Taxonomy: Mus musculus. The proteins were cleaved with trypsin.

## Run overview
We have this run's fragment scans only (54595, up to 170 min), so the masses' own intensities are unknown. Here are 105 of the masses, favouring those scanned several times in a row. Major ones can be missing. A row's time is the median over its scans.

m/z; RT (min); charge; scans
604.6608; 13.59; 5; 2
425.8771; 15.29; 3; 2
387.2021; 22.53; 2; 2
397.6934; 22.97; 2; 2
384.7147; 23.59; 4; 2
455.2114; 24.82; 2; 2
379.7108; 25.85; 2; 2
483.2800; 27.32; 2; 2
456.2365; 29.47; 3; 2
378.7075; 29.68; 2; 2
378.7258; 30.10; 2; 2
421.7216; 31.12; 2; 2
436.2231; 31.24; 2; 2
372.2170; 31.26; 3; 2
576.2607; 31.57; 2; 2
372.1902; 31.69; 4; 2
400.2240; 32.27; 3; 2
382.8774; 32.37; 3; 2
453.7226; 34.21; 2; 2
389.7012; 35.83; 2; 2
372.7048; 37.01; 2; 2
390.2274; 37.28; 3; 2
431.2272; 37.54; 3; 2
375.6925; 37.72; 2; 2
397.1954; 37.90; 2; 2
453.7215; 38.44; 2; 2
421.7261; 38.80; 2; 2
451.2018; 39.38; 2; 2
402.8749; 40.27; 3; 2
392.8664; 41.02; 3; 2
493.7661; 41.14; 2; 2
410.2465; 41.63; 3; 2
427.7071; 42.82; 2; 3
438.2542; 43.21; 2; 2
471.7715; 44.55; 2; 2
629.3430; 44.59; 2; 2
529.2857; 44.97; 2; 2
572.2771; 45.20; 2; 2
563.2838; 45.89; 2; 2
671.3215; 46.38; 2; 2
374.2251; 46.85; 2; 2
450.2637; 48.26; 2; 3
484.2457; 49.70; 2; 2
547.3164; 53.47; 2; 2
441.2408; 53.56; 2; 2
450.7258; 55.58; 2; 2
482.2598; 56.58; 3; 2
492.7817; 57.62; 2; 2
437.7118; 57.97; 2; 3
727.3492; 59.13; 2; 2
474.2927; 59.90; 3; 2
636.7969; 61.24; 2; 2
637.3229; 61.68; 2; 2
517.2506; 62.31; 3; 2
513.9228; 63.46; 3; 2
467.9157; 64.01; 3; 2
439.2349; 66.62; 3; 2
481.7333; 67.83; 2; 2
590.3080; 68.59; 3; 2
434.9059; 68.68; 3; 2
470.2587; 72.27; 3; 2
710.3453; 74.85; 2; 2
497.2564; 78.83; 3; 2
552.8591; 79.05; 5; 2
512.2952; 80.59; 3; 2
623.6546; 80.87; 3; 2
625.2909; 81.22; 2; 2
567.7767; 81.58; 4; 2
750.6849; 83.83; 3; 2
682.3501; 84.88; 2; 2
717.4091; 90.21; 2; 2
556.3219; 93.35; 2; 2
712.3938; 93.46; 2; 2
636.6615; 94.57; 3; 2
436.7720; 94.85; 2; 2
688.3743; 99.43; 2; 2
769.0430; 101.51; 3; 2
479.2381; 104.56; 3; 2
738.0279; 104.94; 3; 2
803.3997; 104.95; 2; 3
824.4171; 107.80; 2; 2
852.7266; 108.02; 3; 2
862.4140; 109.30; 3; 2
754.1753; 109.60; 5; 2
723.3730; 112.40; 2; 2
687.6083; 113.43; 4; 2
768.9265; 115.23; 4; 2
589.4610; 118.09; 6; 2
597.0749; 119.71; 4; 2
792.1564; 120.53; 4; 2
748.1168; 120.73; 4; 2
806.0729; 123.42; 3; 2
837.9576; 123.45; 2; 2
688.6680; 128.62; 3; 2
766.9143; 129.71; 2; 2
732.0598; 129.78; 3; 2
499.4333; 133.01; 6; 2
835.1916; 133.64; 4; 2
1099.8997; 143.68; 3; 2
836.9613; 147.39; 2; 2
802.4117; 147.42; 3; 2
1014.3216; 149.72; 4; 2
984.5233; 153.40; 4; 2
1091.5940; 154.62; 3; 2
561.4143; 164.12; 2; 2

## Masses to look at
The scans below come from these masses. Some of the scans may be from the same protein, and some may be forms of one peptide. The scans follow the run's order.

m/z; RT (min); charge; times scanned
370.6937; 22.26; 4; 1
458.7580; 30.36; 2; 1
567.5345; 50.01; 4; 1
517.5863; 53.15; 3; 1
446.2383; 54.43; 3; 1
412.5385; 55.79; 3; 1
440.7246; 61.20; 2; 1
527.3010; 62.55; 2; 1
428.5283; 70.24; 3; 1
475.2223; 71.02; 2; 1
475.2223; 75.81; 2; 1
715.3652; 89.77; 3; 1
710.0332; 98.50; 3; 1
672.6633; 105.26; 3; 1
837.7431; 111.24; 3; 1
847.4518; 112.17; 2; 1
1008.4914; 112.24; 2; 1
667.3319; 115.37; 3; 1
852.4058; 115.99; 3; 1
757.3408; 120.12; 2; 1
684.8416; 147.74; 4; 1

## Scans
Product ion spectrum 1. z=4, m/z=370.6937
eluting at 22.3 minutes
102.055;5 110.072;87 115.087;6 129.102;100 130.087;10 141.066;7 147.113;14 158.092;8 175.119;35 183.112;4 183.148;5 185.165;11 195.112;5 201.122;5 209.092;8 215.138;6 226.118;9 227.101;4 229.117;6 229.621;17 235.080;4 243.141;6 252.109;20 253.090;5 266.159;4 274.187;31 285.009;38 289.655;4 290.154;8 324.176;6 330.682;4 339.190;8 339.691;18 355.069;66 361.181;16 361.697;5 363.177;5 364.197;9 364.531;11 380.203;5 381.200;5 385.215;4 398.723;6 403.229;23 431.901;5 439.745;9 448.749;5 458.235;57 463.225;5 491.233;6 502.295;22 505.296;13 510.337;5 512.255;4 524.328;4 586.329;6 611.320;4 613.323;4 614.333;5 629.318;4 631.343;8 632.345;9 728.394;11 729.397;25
Possible identities:
#1 ADHKDVEVKPADR (strong)
Protein: Endoplasmic reticulum mannosyl-oligosaccharide 1,2-alpha-mannosidase (Man1b1, A2AJ15)
Peaks accounted for:
mz,ion
102.055,Imm-E
110.072,Imm-H
158.092,y1-17
175.119,y1
229.621,y4(2+)
324.176,y11(4+)
361.181,y3
431.901,y11(3+)
448.749,y8-17(2+)
458.235,y4
586.329,y5

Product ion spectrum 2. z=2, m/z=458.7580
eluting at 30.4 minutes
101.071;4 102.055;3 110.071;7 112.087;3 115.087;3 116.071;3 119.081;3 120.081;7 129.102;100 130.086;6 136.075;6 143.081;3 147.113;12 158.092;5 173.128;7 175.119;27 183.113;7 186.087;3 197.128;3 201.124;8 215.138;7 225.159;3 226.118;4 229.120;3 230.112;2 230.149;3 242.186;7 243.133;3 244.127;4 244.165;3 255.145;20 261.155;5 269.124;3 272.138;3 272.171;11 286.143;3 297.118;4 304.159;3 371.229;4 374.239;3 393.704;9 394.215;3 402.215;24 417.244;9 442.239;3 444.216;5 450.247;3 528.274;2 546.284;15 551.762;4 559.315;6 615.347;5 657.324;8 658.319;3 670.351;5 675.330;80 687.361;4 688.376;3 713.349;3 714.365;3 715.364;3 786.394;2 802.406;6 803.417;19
Possible identities:
#1 LKEEIER (strong)
Peaks accounted for:
mz,ion
102.055,Imm-E
112.087,Imm-R-17
158.092,y1-17
175.119,y1
215.138,internal EI-28
225.159,b2-17
242.186,b2
243.133,internal EI
304.159,y2
371.229,b3
393.704,y6-17(2+)
402.215,y6(2+)
417.244,y3
450.247,p-17(2+)
528.274,y4-18
546.284,y4
657.324,y5-18
675.330,y5
786.394,y6-17
803.417,y6

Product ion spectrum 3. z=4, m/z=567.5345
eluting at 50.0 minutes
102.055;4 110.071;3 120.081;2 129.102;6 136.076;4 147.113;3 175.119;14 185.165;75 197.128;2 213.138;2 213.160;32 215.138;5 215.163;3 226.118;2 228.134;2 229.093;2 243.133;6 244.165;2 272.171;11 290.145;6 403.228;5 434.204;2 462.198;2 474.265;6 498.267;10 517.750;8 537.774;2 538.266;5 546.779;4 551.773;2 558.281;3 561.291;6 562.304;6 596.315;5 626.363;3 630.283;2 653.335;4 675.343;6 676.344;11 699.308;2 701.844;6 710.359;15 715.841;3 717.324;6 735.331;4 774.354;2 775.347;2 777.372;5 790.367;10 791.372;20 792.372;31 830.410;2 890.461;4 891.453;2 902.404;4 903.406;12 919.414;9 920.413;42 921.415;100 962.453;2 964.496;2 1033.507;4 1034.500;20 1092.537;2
Possible identities:
#1 VPSGGYSSINNVQNSHKPEPR (very strong)
Protein: Endoplasmic reticulum mannosyl-oligosaccharide 1,2-alpha-mannosidase (Man1b1, A2AJ15)
Peaks accounted for:
mz,ion
102.055,Imm-E
110.071,Imm-H
136.076,Imm-Y
175.119,y1
197.128,b2
272.171,y2
498.267,y4
537.774,y9-18(2+)
538.266,y9-17(2+)
546.779,y9(2+)
596.315,y10(2+)
626.363,y5
630.283,b7-18
653.335,y11(2+)
701.844,y12-17(2+)
710.359,y12(2+)
717.324,b8-18
735.331,b8
830.410,b9-18
962.453,b10
964.496,y8
Likely also present: VLEDNSALDR (2+), giving b2 213.160, y2 290.145, y3 403.228, y4 474.265, y6 675.343, y7 790.367, y8 919.414

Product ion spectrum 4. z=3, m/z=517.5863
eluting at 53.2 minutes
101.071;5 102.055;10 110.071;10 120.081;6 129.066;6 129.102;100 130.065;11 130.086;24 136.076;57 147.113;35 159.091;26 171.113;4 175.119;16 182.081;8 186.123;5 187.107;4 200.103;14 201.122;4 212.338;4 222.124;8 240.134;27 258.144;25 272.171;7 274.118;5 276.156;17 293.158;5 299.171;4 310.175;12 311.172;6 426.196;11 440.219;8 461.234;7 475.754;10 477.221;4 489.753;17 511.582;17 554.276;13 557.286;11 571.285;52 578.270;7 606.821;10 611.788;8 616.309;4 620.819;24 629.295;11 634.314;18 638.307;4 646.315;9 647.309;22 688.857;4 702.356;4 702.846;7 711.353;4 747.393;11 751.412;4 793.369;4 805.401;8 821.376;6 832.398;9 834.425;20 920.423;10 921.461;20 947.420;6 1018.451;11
Possible identities:
#1 EKADWSSLSRDEK (very strong)
Protein: Cytochrome c oxidase subunit 4 isoform 1, mitochondrial (Cox4i1, P19783)
Peaks accounted for:
mz,ion
102.055,a1
129.102,y1-18
130.086,y1-17
147.113,y1
159.091,Imm-W
201.122,internal SL
240.134,b2-18
258.144,b2
274.118,internal WS
276.156,y2
311.172,b3-18
426.196,b4-18
461.234,y8(2+)
511.582,p-18(3+)
554.276,y9(2+)
611.788,y10(2+)
616.309,y5-18
629.295,b11-18(2+)
634.314,y5
638.307,b11(2+)
647.309,y11(2+)
702.356,y12-18(2+)
702.846,y12-17(2+)
711.353,y12(2+)
747.393,y6
834.425,y7
921.461,y8

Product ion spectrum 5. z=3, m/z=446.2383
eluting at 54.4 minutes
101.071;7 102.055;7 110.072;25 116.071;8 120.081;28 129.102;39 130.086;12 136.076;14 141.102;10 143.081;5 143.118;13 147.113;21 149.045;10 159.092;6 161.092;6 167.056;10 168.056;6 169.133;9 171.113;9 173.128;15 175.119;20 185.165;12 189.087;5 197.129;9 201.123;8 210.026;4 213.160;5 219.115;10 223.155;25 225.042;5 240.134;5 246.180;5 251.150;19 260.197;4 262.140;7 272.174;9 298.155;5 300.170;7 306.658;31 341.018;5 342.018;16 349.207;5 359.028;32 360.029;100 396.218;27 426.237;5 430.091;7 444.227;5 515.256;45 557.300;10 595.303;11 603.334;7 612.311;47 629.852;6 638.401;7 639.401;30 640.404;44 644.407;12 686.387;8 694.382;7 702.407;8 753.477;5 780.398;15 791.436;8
Possible identities:
#1 IWKEPAPPNER (very strong)
Protein: Endoplasmic reticulum mannosyl-oligosaccharide 1,2-alpha-mannosidase (Man1b1, A2AJ15)
Peaks accounted for:
mz,ion
102.055,Imm-E
159.092,Imm-W
175.119,y1
272.174,a2
300.170,b2
306.658,y5(2+)
426.237,internal KEPA
515.256,y4
612.311,y5
780.398,y7

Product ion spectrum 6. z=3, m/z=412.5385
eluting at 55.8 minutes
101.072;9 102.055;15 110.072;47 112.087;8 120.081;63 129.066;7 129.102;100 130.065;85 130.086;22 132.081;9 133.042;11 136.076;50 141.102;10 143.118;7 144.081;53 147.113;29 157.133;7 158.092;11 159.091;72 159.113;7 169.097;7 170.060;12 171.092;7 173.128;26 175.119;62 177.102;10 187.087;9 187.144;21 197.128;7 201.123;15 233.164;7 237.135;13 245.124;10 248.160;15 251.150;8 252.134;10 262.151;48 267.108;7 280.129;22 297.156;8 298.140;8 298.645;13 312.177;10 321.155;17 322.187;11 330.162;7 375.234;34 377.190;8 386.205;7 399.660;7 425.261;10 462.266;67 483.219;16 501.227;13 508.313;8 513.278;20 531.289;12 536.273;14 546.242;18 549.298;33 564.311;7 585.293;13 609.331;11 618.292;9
Possible identities:
#1 EK[Carbamidomethyl]ADWSSLSR (weak)
#2 [Carbamidomethyl]-EKADWSSLSR (very weak)
#3 E[Carbamidomethyl]KADWSSLSR (very weak)
Protein: Cytochrome c oxidase subunit 4 isoform 1, mitochondrial (Cox4i1, P19783), if the peptide is right
Peaks accounted for (first sequence):
mz,ion
102.055,a1
112.087,Imm-R-17
158.092,y1-17
159.091,Imm-W
175.119,y1
245.124,y2-17
262.151,y2
297.156,b2-18
298.140,b2-17
375.234,y3
386.205,b3
462.266,y4
483.219,b4-18
501.227,b4
531.289,y5-18
549.298,y5

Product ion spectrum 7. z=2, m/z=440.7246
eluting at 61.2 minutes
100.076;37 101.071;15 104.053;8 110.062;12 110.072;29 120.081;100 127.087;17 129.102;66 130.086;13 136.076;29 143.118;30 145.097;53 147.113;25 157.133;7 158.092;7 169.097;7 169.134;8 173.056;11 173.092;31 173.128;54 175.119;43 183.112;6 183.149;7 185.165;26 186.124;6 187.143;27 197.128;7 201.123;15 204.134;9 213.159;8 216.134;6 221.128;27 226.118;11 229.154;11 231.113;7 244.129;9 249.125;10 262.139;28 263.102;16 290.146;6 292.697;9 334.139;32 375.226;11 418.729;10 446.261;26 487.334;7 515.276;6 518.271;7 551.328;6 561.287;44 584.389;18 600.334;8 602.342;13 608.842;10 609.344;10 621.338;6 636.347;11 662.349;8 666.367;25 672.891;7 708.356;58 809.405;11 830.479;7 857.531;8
Possible identities:
#1 ATFDAIS[Formyl]K (strong)
Protein: Small ribosomal subunit protein uS5 (Rps2, P25444)
Peaks accounted for:
mz,ion
120.081,Imm-F
129.102,y1-18
130.086,y1-17
145.097,a2
147.113,y1
173.092,b2
244.129,y2-18
262.139,y2
334.139,internal FDA
375.226,y3
446.261,y4
561.287,y5
708.356,y6
809.405,y7

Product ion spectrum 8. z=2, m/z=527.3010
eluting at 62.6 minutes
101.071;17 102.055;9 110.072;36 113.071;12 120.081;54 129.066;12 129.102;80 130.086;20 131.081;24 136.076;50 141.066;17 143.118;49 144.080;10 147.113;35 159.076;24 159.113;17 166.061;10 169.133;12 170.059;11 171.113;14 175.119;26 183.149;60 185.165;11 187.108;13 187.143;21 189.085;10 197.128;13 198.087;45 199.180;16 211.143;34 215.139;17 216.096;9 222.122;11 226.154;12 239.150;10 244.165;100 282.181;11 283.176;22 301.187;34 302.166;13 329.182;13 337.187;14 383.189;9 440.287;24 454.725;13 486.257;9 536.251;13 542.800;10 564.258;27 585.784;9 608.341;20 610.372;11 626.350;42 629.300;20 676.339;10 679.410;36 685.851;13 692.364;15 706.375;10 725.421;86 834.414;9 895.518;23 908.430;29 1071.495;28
Possible identities:
#1 GTGIVS[Formyl]APVPK (strong)
Protein: Small ribosomal subunit protein uS5 (Rps2, P25444)
Peaks accounted for:
mz,ion
129.102,y1-18
130.086,y1-17
131.081,a2
141.066,b2-18
147.113,y1
159.076,b2
198.087,b3-18
216.096,b3
226.154,y2-18
244.165,y2
301.187,a4
329.182,b4
383.189,internal VS[Formyl]AP
440.287,y4
608.341,y6-18
626.350,y6
725.421,y7
895.518,y9

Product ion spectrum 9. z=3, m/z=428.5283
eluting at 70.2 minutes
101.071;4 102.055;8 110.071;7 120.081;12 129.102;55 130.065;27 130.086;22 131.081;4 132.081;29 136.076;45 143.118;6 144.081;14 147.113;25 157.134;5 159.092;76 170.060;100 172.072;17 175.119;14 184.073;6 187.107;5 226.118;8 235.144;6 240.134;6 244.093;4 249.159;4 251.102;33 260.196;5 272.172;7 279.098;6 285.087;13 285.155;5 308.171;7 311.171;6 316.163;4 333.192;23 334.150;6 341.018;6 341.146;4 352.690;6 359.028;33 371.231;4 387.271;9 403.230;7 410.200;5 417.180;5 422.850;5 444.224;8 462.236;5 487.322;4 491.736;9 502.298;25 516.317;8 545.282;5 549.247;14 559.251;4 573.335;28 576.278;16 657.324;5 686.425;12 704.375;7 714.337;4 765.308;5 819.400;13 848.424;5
Possible identities:
#1 WDYDKNEWK (very strong)
Protein: Cytochrome c oxidase subunit 4 isoform 1, mitochondrial (Cox4i1, P19783)
Peaks accounted for:
mz,ion
102.055,Imm-E
129.102,y1-18
130.086,y1-17
136.076,Imm-Y
147.113,y1
159.092,Imm-W
316.163,y2-17
333.192,y2
352.690,y5(2+)
410.200,y6(2+)
422.850,p-17(3+)
444.224,y3-18
462.236,y3
491.736,y7(2+)
549.247,y8(2+)
559.251,y4-17
576.278,y4
704.375,y5
819.400,y6

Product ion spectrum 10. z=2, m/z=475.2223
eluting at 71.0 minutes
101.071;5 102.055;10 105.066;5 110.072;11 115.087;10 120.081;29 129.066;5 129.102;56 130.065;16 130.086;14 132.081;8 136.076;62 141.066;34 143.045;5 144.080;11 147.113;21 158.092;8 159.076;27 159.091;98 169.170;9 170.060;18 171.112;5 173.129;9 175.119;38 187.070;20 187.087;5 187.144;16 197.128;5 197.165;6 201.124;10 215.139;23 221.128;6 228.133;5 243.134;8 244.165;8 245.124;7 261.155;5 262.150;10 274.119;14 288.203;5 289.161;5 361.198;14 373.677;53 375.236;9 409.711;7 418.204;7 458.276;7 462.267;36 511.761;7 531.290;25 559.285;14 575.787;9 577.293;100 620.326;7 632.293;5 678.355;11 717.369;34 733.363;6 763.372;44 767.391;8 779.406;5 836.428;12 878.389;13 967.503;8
Possible identities:
#1 ADWS[Formyl]SLSR (strong)
Protein: Cytochrome c oxidase subunit 4 isoform 1, mitochondrial (Cox4i1, P19783)
Peaks accounted for:
mz,ion
158.092,y1-17
159.076,a2
159.091,Imm-W
173.129,internal SL-28
175.119,y1
187.070,b2
201.124,internal SL
245.124,y2-17
262.150,y2
373.677,y6-17(2+)
375.236,y3
462.267,y4
559.285,y5-18
577.293,y5
763.372,y6

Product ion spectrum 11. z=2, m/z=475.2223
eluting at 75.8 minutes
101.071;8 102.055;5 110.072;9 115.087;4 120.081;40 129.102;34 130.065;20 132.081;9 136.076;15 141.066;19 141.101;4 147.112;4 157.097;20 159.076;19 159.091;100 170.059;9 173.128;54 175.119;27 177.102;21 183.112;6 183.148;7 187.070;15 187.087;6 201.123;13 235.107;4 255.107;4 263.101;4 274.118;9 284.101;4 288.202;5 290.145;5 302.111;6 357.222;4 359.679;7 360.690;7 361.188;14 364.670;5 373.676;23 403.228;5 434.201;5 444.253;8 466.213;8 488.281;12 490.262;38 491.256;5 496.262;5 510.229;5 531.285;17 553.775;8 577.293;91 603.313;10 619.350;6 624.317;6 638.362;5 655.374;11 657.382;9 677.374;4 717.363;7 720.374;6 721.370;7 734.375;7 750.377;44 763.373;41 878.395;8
Same precursor as scan 10, but 5 min later. A modification may sit on another residue here, which would move the fragments between the two sites. Shared peaks include scan 10's b2, y1, y5 and y6.
Possible identities:
#1 ADWSSLS[Formyl]R (strong)
Protein: Cytochrome c oxidase subunit 4 isoform 1, mitochondrial (Cox4i1, P19783)
Peaks accounted for:
mz,ion
159.076,a2
159.091,Imm-W
173.128,internal SL-28
175.119,y1
183.112,internal SL-18
187.070,b2
201.123,internal SL
274.118,internal WS
290.145,y2
302.111,internal DW
373.676,y6-17(2+)
403.228,y3
466.213,p-18(2+)
490.262,y4
577.293,y5
763.373,y6
878.395,y7

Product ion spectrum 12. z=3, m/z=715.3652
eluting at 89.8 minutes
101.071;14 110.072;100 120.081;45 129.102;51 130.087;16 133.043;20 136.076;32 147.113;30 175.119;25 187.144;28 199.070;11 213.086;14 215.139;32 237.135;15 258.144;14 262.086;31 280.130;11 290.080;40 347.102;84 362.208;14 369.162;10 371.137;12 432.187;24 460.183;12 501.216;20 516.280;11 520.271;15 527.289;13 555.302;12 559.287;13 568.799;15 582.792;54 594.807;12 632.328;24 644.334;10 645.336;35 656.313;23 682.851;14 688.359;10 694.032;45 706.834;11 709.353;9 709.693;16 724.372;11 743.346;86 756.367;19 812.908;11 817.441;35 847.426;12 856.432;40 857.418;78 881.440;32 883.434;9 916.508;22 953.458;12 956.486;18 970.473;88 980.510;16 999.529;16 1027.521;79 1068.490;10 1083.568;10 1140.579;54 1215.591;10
Possible identities:
#1 RDYPLPDVAHVTM[Oxidation]LSASQK (very strong)
Protein: Cytochrome c oxidase subunit 4 isoform 1, mitochondrial (Cox4i1, P19783)
Peaks accounted for:
mz,ion
101.071,Imm-Q
110.072,Imm-H
129.102,y1-18
130.087,y1-17
136.076,Imm-Y
147.113,y1
213.086,internal PD
237.135,internal HV
258.144,y2-17
362.208,y3
520.271,y5
527.289,y10-64(2+)
559.287,y10(2+)
582.792,b10(2+)
594.807,y11(2+)
632.328,b11(2+)
644.334,y12(2+)
645.336,b5
682.851,b12(2+)
694.032,p-64(3+)
709.353,p-18(3+)
709.693,p-17(3+)
724.372,b6-18
756.367,b13(2+)
812.908,b14(2+)
817.441,y8-64
847.426,b15-18(2+)
856.432,b15(2+)
857.418,b7
881.440,y8
883.434,b16-17(2+)
916.508,y9-64
956.486,b8
980.510,y9
999.529,a9
1027.521,b9
Likely also present: C[Carbamidomethyl]EGINISGNFYR (2+), giving y1 175.119, b2 290.080, b3 347.102, b4 460.183, y5 656.313, y6 743.346, y8 970.473, y10 1140.579

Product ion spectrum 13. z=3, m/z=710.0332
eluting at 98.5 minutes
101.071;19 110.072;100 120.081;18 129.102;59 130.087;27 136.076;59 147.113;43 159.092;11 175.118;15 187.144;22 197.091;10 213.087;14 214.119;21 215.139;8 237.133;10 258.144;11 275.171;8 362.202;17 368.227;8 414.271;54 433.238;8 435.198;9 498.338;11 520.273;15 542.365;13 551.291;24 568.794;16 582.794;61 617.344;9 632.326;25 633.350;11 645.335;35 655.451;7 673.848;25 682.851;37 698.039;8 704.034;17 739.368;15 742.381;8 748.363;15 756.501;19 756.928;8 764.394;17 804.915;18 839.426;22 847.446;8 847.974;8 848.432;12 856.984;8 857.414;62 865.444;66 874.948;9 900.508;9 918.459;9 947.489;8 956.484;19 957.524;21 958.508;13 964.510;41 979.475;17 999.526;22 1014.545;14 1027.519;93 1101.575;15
Compared with scan 12, the neutral mass is about 16.00 Da lighter. Recurring here: scan 12's b8, b9, b10(2+), b11(2+), b12(2+), y1, y3 and y5. Shifted by that mass, divided by the ion's charge: scan 12's b13(2+) to 748.363, b14(2+) to 804.915, b15(2+) to 848.432, y8 to 865.444, y9 to 964.510.
Possible identities:
#1 RDYPLPDVAHVTMLSASQK (very strong)
Protein: Cytochrome c oxidase subunit 4 isoform 1, mitochondrial (Cox4i1, P19783)
Peaks accounted for:
mz,ion
101.071,Imm-Q
110.072,Imm-H
129.102,y1-18
130.087,y1-17
136.076,Imm-Y
147.113,y1
213.087,internal PD
237.133,internal HV
258.144,y2-17
275.171,y2
362.202,y3
433.238,y4
435.198,b3
520.273,y5
551.291,y10(2+)
582.794,b10(2+)
632.326,b11(2+)
633.350,y6
645.335,b5
673.848,b12-18(2+)
682.851,b12(2+)
704.034,p-18(3+)
739.368,b13-18(2+)
742.381,b6
748.363,b13(2+)
764.394,y7
804.915,b14(2+)
839.426,b15-18(2+)
847.446,y16(2+)
848.432,b15(2+)
857.414,b7
865.444,y8
874.948,b16-18(2+)
918.459,b17-18(2+)
947.489,y9-17
956.484,b8
964.510,y9
999.526,a9
1027.519,b9
1101.575,y10

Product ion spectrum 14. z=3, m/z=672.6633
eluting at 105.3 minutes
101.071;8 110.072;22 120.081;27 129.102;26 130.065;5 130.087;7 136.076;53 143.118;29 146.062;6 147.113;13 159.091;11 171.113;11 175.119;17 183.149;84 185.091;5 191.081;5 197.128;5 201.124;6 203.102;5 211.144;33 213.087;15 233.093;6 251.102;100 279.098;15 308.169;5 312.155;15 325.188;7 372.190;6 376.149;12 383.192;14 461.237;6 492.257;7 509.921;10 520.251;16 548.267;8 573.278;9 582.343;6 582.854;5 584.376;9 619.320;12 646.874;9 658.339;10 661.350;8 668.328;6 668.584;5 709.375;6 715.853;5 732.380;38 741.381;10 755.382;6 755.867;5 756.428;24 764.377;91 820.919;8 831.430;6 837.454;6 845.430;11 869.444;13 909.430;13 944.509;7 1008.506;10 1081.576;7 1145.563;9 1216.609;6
Possible identities:
#1 DYPLPDVAHVTM[Oxidation]LSAS[Formyl]QK (strong)
Protein: Cytochrome c oxidase subunit 4 isoform 1, mitochondrial (Cox4i1, P19783)
Peaks accounted for:
mz,ion
101.071,Imm-Q
110.072,Imm-H
129.102,y1-18
130.087,y1-17
136.076,Imm-Y
143.118,internal VA-28
147.113,y1
171.113,internal VA
183.149,internal PL-28
185.091,internal PD-28
201.124,internal VT
211.144,internal PL
213.087,internal PD
251.102,a2
279.098,b2
312.155,internal PDV
372.190,y3-18
376.149,b3
383.192,internal PDVA
461.237,y4
520.251,internal PDVAH
548.267,y5
573.278,y10(2+)
619.320,internal PDVAHV
658.339,y12(2+)
661.350,y6
715.853,y13(2+)
732.380,y14-64(2+)
755.867,y14-17(2+)
764.377,y14(2+)
820.919,y15(2+)
845.430,y8-64
869.444,y16(2+)
909.430,y8
944.509,y9-64
1008.506,y9
1145.563,y10
1216.609,y11

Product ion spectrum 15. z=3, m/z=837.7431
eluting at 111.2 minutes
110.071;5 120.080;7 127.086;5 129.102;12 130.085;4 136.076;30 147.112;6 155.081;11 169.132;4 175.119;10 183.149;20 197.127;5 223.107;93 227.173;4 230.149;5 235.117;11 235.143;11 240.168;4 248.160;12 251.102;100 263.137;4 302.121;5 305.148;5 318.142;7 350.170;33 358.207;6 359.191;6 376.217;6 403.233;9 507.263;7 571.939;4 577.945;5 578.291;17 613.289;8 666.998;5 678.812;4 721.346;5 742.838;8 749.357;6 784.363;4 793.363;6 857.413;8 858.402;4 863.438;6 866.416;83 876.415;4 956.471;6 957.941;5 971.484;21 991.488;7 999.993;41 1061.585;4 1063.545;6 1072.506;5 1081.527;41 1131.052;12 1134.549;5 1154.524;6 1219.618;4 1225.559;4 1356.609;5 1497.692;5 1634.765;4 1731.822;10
Possible identities:
#1 SYVYGPIPHTFDRDWVAMQTK (very strong)
Protein: Cytochrome c oxidase subunit 4 isoform 1, mitochondrial (Cox4i1, P19783)
Peaks accounted for:
mz,ion
110.071,Imm-H
120.080,Imm-F
127.086,internal GP-28
129.102,y1-18
130.085,y1-17
136.076,Imm-Y
147.112,y1
155.081,internal GP
223.107,a2
230.149,y2-18
235.117,internal PH
235.143,internal YV-28
248.160,y2
251.102,b2
263.137,internal YV
318.142,internal YGP
350.170,b3
358.207,y3-18
359.191,y3-17
376.217,y3
507.263,y4
578.291,y5
749.357,y12(2+)
857.413,y14-18(2+)
863.438,y7
866.416,y14(2+)
971.484,y16(2+)
991.488,y17-17(2+)
999.993,y17(2+)
1072.506,y18-18(2+)
1081.527,y18(2+)
1131.052,y19(2+)
1497.692,y12
1634.765,y13
1731.822,y14

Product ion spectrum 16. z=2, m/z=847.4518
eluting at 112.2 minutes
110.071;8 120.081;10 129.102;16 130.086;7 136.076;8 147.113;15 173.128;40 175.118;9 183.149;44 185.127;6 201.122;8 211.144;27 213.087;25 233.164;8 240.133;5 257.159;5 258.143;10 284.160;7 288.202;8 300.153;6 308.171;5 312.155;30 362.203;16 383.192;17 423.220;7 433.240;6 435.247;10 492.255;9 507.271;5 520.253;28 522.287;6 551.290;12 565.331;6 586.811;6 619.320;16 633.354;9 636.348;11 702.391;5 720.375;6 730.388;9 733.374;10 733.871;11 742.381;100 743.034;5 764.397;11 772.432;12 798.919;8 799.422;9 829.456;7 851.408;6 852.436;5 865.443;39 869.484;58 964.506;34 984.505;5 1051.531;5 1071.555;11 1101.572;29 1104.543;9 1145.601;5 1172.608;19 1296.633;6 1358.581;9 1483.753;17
Against scan 13, the neutral mass is about 434.19 Da lighter. Recurring here: scan 13's y3, y4, y6, y7, y8, y9, y10 and y10(2+). Shifted by that mass: scan 13's b5 to 211.144 (b2 here), b7 to 423.220 (b4 here), b8 to 522.287 (b5 here).
Possible identities:
#1 PLPDVAHVTMLSASQK (very strong)
Protein: Cytochrome c oxidase subunit 4 isoform 1, mitochondrial (Cox4i1, P19783)
Peaks accounted for:
mz,ion
110.071,Imm-H
129.102,y1-18
130.086,y1-17
147.113,y1
173.128,internal VT-28
183.149,a2
201.122,internal VT
211.144,b2
213.087,internal PD
257.159,y2-18
258.143,y2-17
308.171,internal VAH
312.155,internal PDV
362.203,y3
383.192,internal PDVA
423.220,b4
433.240,y4
520.253,internal PDVAH
522.287,b5
551.290,y10(2+)
586.811,y11(2+)
619.320,internal PDVAHV
633.354,y6
636.348,y12(2+)
702.391,a7
730.388,b7
733.374,y14-18(2+)
733.871,y14-17(2+)
742.381,y14(2+)
764.397,y7
798.919,y15(2+)
799.422,y15(2+)+i
829.456,b8
865.443,y8
964.506,y9
1101.572,y10
1172.608,y11
1483.753,y14

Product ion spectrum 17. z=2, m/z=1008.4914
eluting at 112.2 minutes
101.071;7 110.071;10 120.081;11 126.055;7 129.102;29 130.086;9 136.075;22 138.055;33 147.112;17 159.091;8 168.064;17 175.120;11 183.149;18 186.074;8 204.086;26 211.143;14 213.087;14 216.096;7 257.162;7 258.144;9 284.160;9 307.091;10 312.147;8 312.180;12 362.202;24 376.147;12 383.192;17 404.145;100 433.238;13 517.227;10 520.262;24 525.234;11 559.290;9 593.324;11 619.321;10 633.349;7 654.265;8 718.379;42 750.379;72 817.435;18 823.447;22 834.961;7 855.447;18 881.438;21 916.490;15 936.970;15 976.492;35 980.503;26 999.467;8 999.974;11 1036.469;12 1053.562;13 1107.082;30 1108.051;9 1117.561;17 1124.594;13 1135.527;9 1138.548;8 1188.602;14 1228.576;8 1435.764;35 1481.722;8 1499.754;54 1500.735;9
Against scan 12, the neutral mass is about 128.11 Da lighter. Shared peaks include that scan's y1, y3, y8, y9 and y10(2+). Shifted by that mass: that scan's b5 to 517.227 (b4 here).
Possible identities:
#1 [Formyl]-DYPLPDVAHVTM[Oxidation]LSASQK (strong)
Protein: Cytochrome c oxidase subunit 4 isoform 1, mitochondrial (Cox4i1, P19783)
Peaks accounted for:
mz,ion
101.071,Imm-Q
110.071,Imm-H
129.102,y1-18
130.086,y1-17
136.075,Imm-Y
147.112,y1
183.149,internal PL-28
211.143,internal PL
213.087,internal PD
216.096,internal SQ
257.162,y2-18
258.144,y2-17
307.091,b2
362.202,y3
376.147,a3
383.192,internal PDVA
404.145,b3
433.238,y4
517.227,b4
559.290,y10(2+)
593.324,internal PLPDVA
619.321,internal PDVAHV
633.349,y6
718.379,y14-64(2+)
750.379,y14(2+)
817.435,y8-64
823.447,y16-64(2+)
855.447,y16(2+)
881.438,y8
936.970,y17(2+)
976.492,p-64(2+)
980.503,y9
999.974,p-17(2+)
1036.469,b9
1053.562,y10-64
1117.561,y10
1124.594,y11-64
1135.527,b10
1188.602,y11
1481.722,y14-18
1499.754,y14

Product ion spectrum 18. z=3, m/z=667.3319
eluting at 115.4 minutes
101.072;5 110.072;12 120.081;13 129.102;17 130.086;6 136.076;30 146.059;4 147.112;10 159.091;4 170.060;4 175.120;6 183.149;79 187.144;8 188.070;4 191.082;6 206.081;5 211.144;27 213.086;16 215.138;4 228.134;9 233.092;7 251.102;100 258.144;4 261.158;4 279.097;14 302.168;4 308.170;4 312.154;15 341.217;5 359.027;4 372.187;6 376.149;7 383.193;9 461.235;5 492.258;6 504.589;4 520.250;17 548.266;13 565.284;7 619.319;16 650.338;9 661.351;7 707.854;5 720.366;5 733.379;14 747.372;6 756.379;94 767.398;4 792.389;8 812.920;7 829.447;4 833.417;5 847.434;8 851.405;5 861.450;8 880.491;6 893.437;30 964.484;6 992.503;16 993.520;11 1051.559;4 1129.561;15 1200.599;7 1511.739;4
Compared with scan 14, the neutral mass is about 15.99 Da lighter. Recurring here: that scan's b2, b3, y1, y4, y5 and y6. Shifted by that mass, divided by the ion's charge: scan 14's y8 to 893.437, y9 to 992.503, y10 to 1129.561, y10(2+) to 565.284, y11 to 1200.599.
Possible identities:
#1 DYPLPDVAHVTMLSAS[Formyl]QK (strong)
Protein: Cytochrome c oxidase subunit 4 isoform 1, mitochondrial (Cox4i1, P19783)
Peaks accounted for:
mz,ion
101.072,Imm-Q
110.072,Imm-H
129.102,y1-18
130.086,y1-17
136.076,Imm-Y
147.112,y1
183.149,internal PL-28
211.144,internal PL
213.086,internal PD
251.102,a2
258.144,y2-17
279.097,b2
308.170,internal VAH
312.154,internal PDV
372.187,y3-18
376.149,b3
383.193,internal PDVA
461.235,y4
520.250,internal PDVAH
548.266,y5
565.284,y10(2+)
619.319,internal PDVAHV
650.338,y12(2+)
661.351,y6
707.854,y13(2+)
747.372,y14-18(2+)
756.379,y14(2+)
792.389,y7
812.920,y15(2+)
861.450,y16(2+)
893.437,y8
992.503,y9
1129.561,y10
1200.599,y11
1511.739,y14

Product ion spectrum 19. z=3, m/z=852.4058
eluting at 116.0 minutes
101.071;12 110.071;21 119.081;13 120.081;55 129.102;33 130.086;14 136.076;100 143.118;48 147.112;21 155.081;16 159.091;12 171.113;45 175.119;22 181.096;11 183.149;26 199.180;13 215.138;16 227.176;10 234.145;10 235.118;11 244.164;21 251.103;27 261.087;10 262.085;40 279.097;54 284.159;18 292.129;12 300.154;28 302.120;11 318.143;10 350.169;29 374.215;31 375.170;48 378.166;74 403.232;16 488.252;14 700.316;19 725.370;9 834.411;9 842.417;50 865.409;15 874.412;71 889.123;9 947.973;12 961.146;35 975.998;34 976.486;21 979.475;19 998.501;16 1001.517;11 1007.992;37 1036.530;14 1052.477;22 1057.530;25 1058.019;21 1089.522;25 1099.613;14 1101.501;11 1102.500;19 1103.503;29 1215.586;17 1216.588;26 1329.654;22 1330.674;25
Possible identities:
#1 [Formyl]-SYVYGPIPHTFDRDWVAM[Oxidation]QTK (very weak)
#2 S[Formyl]YVYGPIPHTFDRDWVAM[Oxidation]QTK (very weak)
Protein: Cytochrome c oxidase subunit 4 isoform 1, mitochondrial (Cox4i1, P19783), if the peptide is right
Peaks accounted for (first sequence):
mz,ion
101.071,Imm-Q
110.071,Imm-H
120.081,Imm-F
129.102,y1-18
130.086,y1-17
136.076,Imm-Y
147.112,y1
159.091,Imm-W
251.103,a2
261.087,b2-18
279.097,b2
318.143,internal YGP
350.169,a3
378.166,b3
842.417,y14-64(2+)
865.409,y14-18(2+)
874.412,y14(2+)
975.998,y17-64(2+)
979.475,y16(2+)
1007.992,y17(2+)
1057.530,y18-64(2+)
1089.522,y18(2+)

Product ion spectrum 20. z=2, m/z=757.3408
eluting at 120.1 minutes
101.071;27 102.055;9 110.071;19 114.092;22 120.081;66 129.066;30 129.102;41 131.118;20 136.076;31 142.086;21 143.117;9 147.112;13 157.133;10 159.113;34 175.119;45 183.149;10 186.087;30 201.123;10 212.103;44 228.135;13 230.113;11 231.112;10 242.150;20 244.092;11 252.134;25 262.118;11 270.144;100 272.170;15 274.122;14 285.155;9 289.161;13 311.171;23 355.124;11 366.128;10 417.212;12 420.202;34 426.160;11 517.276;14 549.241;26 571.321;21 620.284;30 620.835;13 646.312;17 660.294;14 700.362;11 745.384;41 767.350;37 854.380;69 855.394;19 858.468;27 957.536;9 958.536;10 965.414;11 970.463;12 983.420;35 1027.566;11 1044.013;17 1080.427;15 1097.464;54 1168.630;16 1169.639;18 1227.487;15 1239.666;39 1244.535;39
Possible identities:
#1 [Formyl]-IQFNESFAEMNR (strong)
Protein: Cytochrome c oxidase subunit 4 isoform 1, mitochondrial (Cox4i1, P19783)
Peaks accounted for:
mz,ion
101.071,Imm-Q
102.055,Imm-E
114.092,a1
120.081,Imm-F
142.086,b1
175.119,y1
242.150,a2
244.092,internal NE
252.134,b2-18
262.118,internal FN
270.144,b2
289.161,y2
417.212,b3
420.202,y3
549.241,y4
620.284,y5
660.294,b5
767.350,y6
854.380,y7
965.414,y8-18
983.420,y8
1080.427,y9-17
1097.464,y9
1244.535,y10

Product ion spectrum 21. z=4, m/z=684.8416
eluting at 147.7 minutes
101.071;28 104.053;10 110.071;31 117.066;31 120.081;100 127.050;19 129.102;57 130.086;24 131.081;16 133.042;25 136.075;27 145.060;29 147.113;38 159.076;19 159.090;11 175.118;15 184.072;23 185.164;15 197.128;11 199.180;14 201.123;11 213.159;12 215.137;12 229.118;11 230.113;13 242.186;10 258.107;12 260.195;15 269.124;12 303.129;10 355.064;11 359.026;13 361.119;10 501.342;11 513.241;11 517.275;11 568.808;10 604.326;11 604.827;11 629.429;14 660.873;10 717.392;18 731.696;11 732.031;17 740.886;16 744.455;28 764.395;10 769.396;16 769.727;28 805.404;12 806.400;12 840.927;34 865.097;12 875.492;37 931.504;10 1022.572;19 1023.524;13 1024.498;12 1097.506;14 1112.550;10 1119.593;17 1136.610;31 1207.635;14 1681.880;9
Possible identities:
#1 GSGTQLFDHIAEC[Carbamidomethyl]LANFMDKLQIK (very strong)
Protein: Hexokinase-2 (Hk2, O08528)
Peaks accounted for:
mz,ion
101.071,Imm-Q
104.053,Imm-M
110.071,Imm-H
117.066,a2
120.081,Imm-F
127.050,b2-18
129.102,y1-18
130.086,y1-17
131.081,internal GT-28
133.042,Imm-C(cam)
145.060,b2
147.113,y1
159.076,internal GT
184.072,b3-18
230.113,internal TQ
242.186,y2-18
260.195,y2
303.129,b4
361.119,internal AEC[Carbamidomethyl]
501.342,y4
513.241,internal LFDH
568.808,y9(2+)
604.326,y10(2+)
604.827,y10(2+)+i
629.429,y5
660.873,y11(2+)
731.696,y18(3+)
732.031,y18(3+)+i
740.886,y12(2+)
744.455,y6
769.396,y19(3+)
769.727,y19(3+)+i
805.404,y13(2+)
840.927,y14(2+)
875.492,y7
1022.572,y8
1023.524,y17(2+)
1119.593,y9-17
1136.610,y9
1207.635,y10

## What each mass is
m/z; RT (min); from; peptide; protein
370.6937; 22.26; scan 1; ADHKDVEVKPADR; Man1b1
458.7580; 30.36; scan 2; LKEEIER; -
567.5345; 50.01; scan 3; VPSGGYSSINNVQNSHKPEPR; Man1b1
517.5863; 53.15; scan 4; EKADWSSLSRDEK; Cox4i1
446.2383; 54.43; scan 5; IWKEPAPPNER; Man1b1
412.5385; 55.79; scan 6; EK[Carbamidomethyl]ADWSSLSR (only a guess); Cox4i1, if the peptide is right
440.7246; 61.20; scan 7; ATFDAIS[Formyl]K; Rps2
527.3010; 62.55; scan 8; GTGIVS[Formyl]APVPK; Rps2
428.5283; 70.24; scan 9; WDYDKNEWK; Cox4i1
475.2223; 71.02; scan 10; ADWS[Formyl]SLSR; Cox4i1
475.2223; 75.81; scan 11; ADWSSLS[Formyl]R; Cox4i1
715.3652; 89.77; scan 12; RDYPLPDVAHVTM[Oxidation]LSASQK; Cox4i1
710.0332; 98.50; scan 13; RDYPLPDVAHVTMLSASQK; Cox4i1
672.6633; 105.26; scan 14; DYPLPDVAHVTM[Oxidation]LSAS[Formyl]QK; Cox4i1
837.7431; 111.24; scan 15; SYVYGPIPHTFDRDWVAMQTK; Cox4i1
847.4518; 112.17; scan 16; PLPDVAHVTMLSASQK; Cox4i1
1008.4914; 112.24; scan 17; [Formyl]-DYPLPDVAHVTM[Oxidation]LSASQK; Cox4i1
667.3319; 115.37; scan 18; DYPLPDVAHVTMLSAS[Formyl]QK; Cox4i1
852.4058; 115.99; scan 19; [Formyl]-SYVYGPIPHTFDRDWVAM[Oxidation]QTK (only a guess); Cox4i1, if the peptide is right
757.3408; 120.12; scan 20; [Formyl]-IQFNESFAEMNR; Cox4i1
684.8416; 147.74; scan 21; GSGTQLFDHIAEC[Carbamidomethyl]LANFMDKLQIK; Hk2

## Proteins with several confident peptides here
- Scans 1, 3 and 5: 3 peptides of Endoplasmic reticulum mannosyl-oligosaccharide 1,2-alpha-mannosidase (Man1b1, A2AJ15). These scans cover residues 198-208, 539-551 and 592-612 of its 658 residues.
- Scans 4, 9, 10, 11, 12, 13, 14, 15, 16, 17, 18 and 20: 8 peptides of Cytochrome c oxidase subunit 4 isoform 1, mitochondrial (Cox4i1, P19783). These scans cover residues 42-60, 66-78, 84-95, 123-143 and 160-168 of its 169 residues. Scans 6 and 19 may belong here too.
- Scans 7 and 8: 2 peptides of Small ribosomal subunit protein uS5 (Rps2, P25444). These scans cover residues 201-211 and 239-246 of its 293 residues.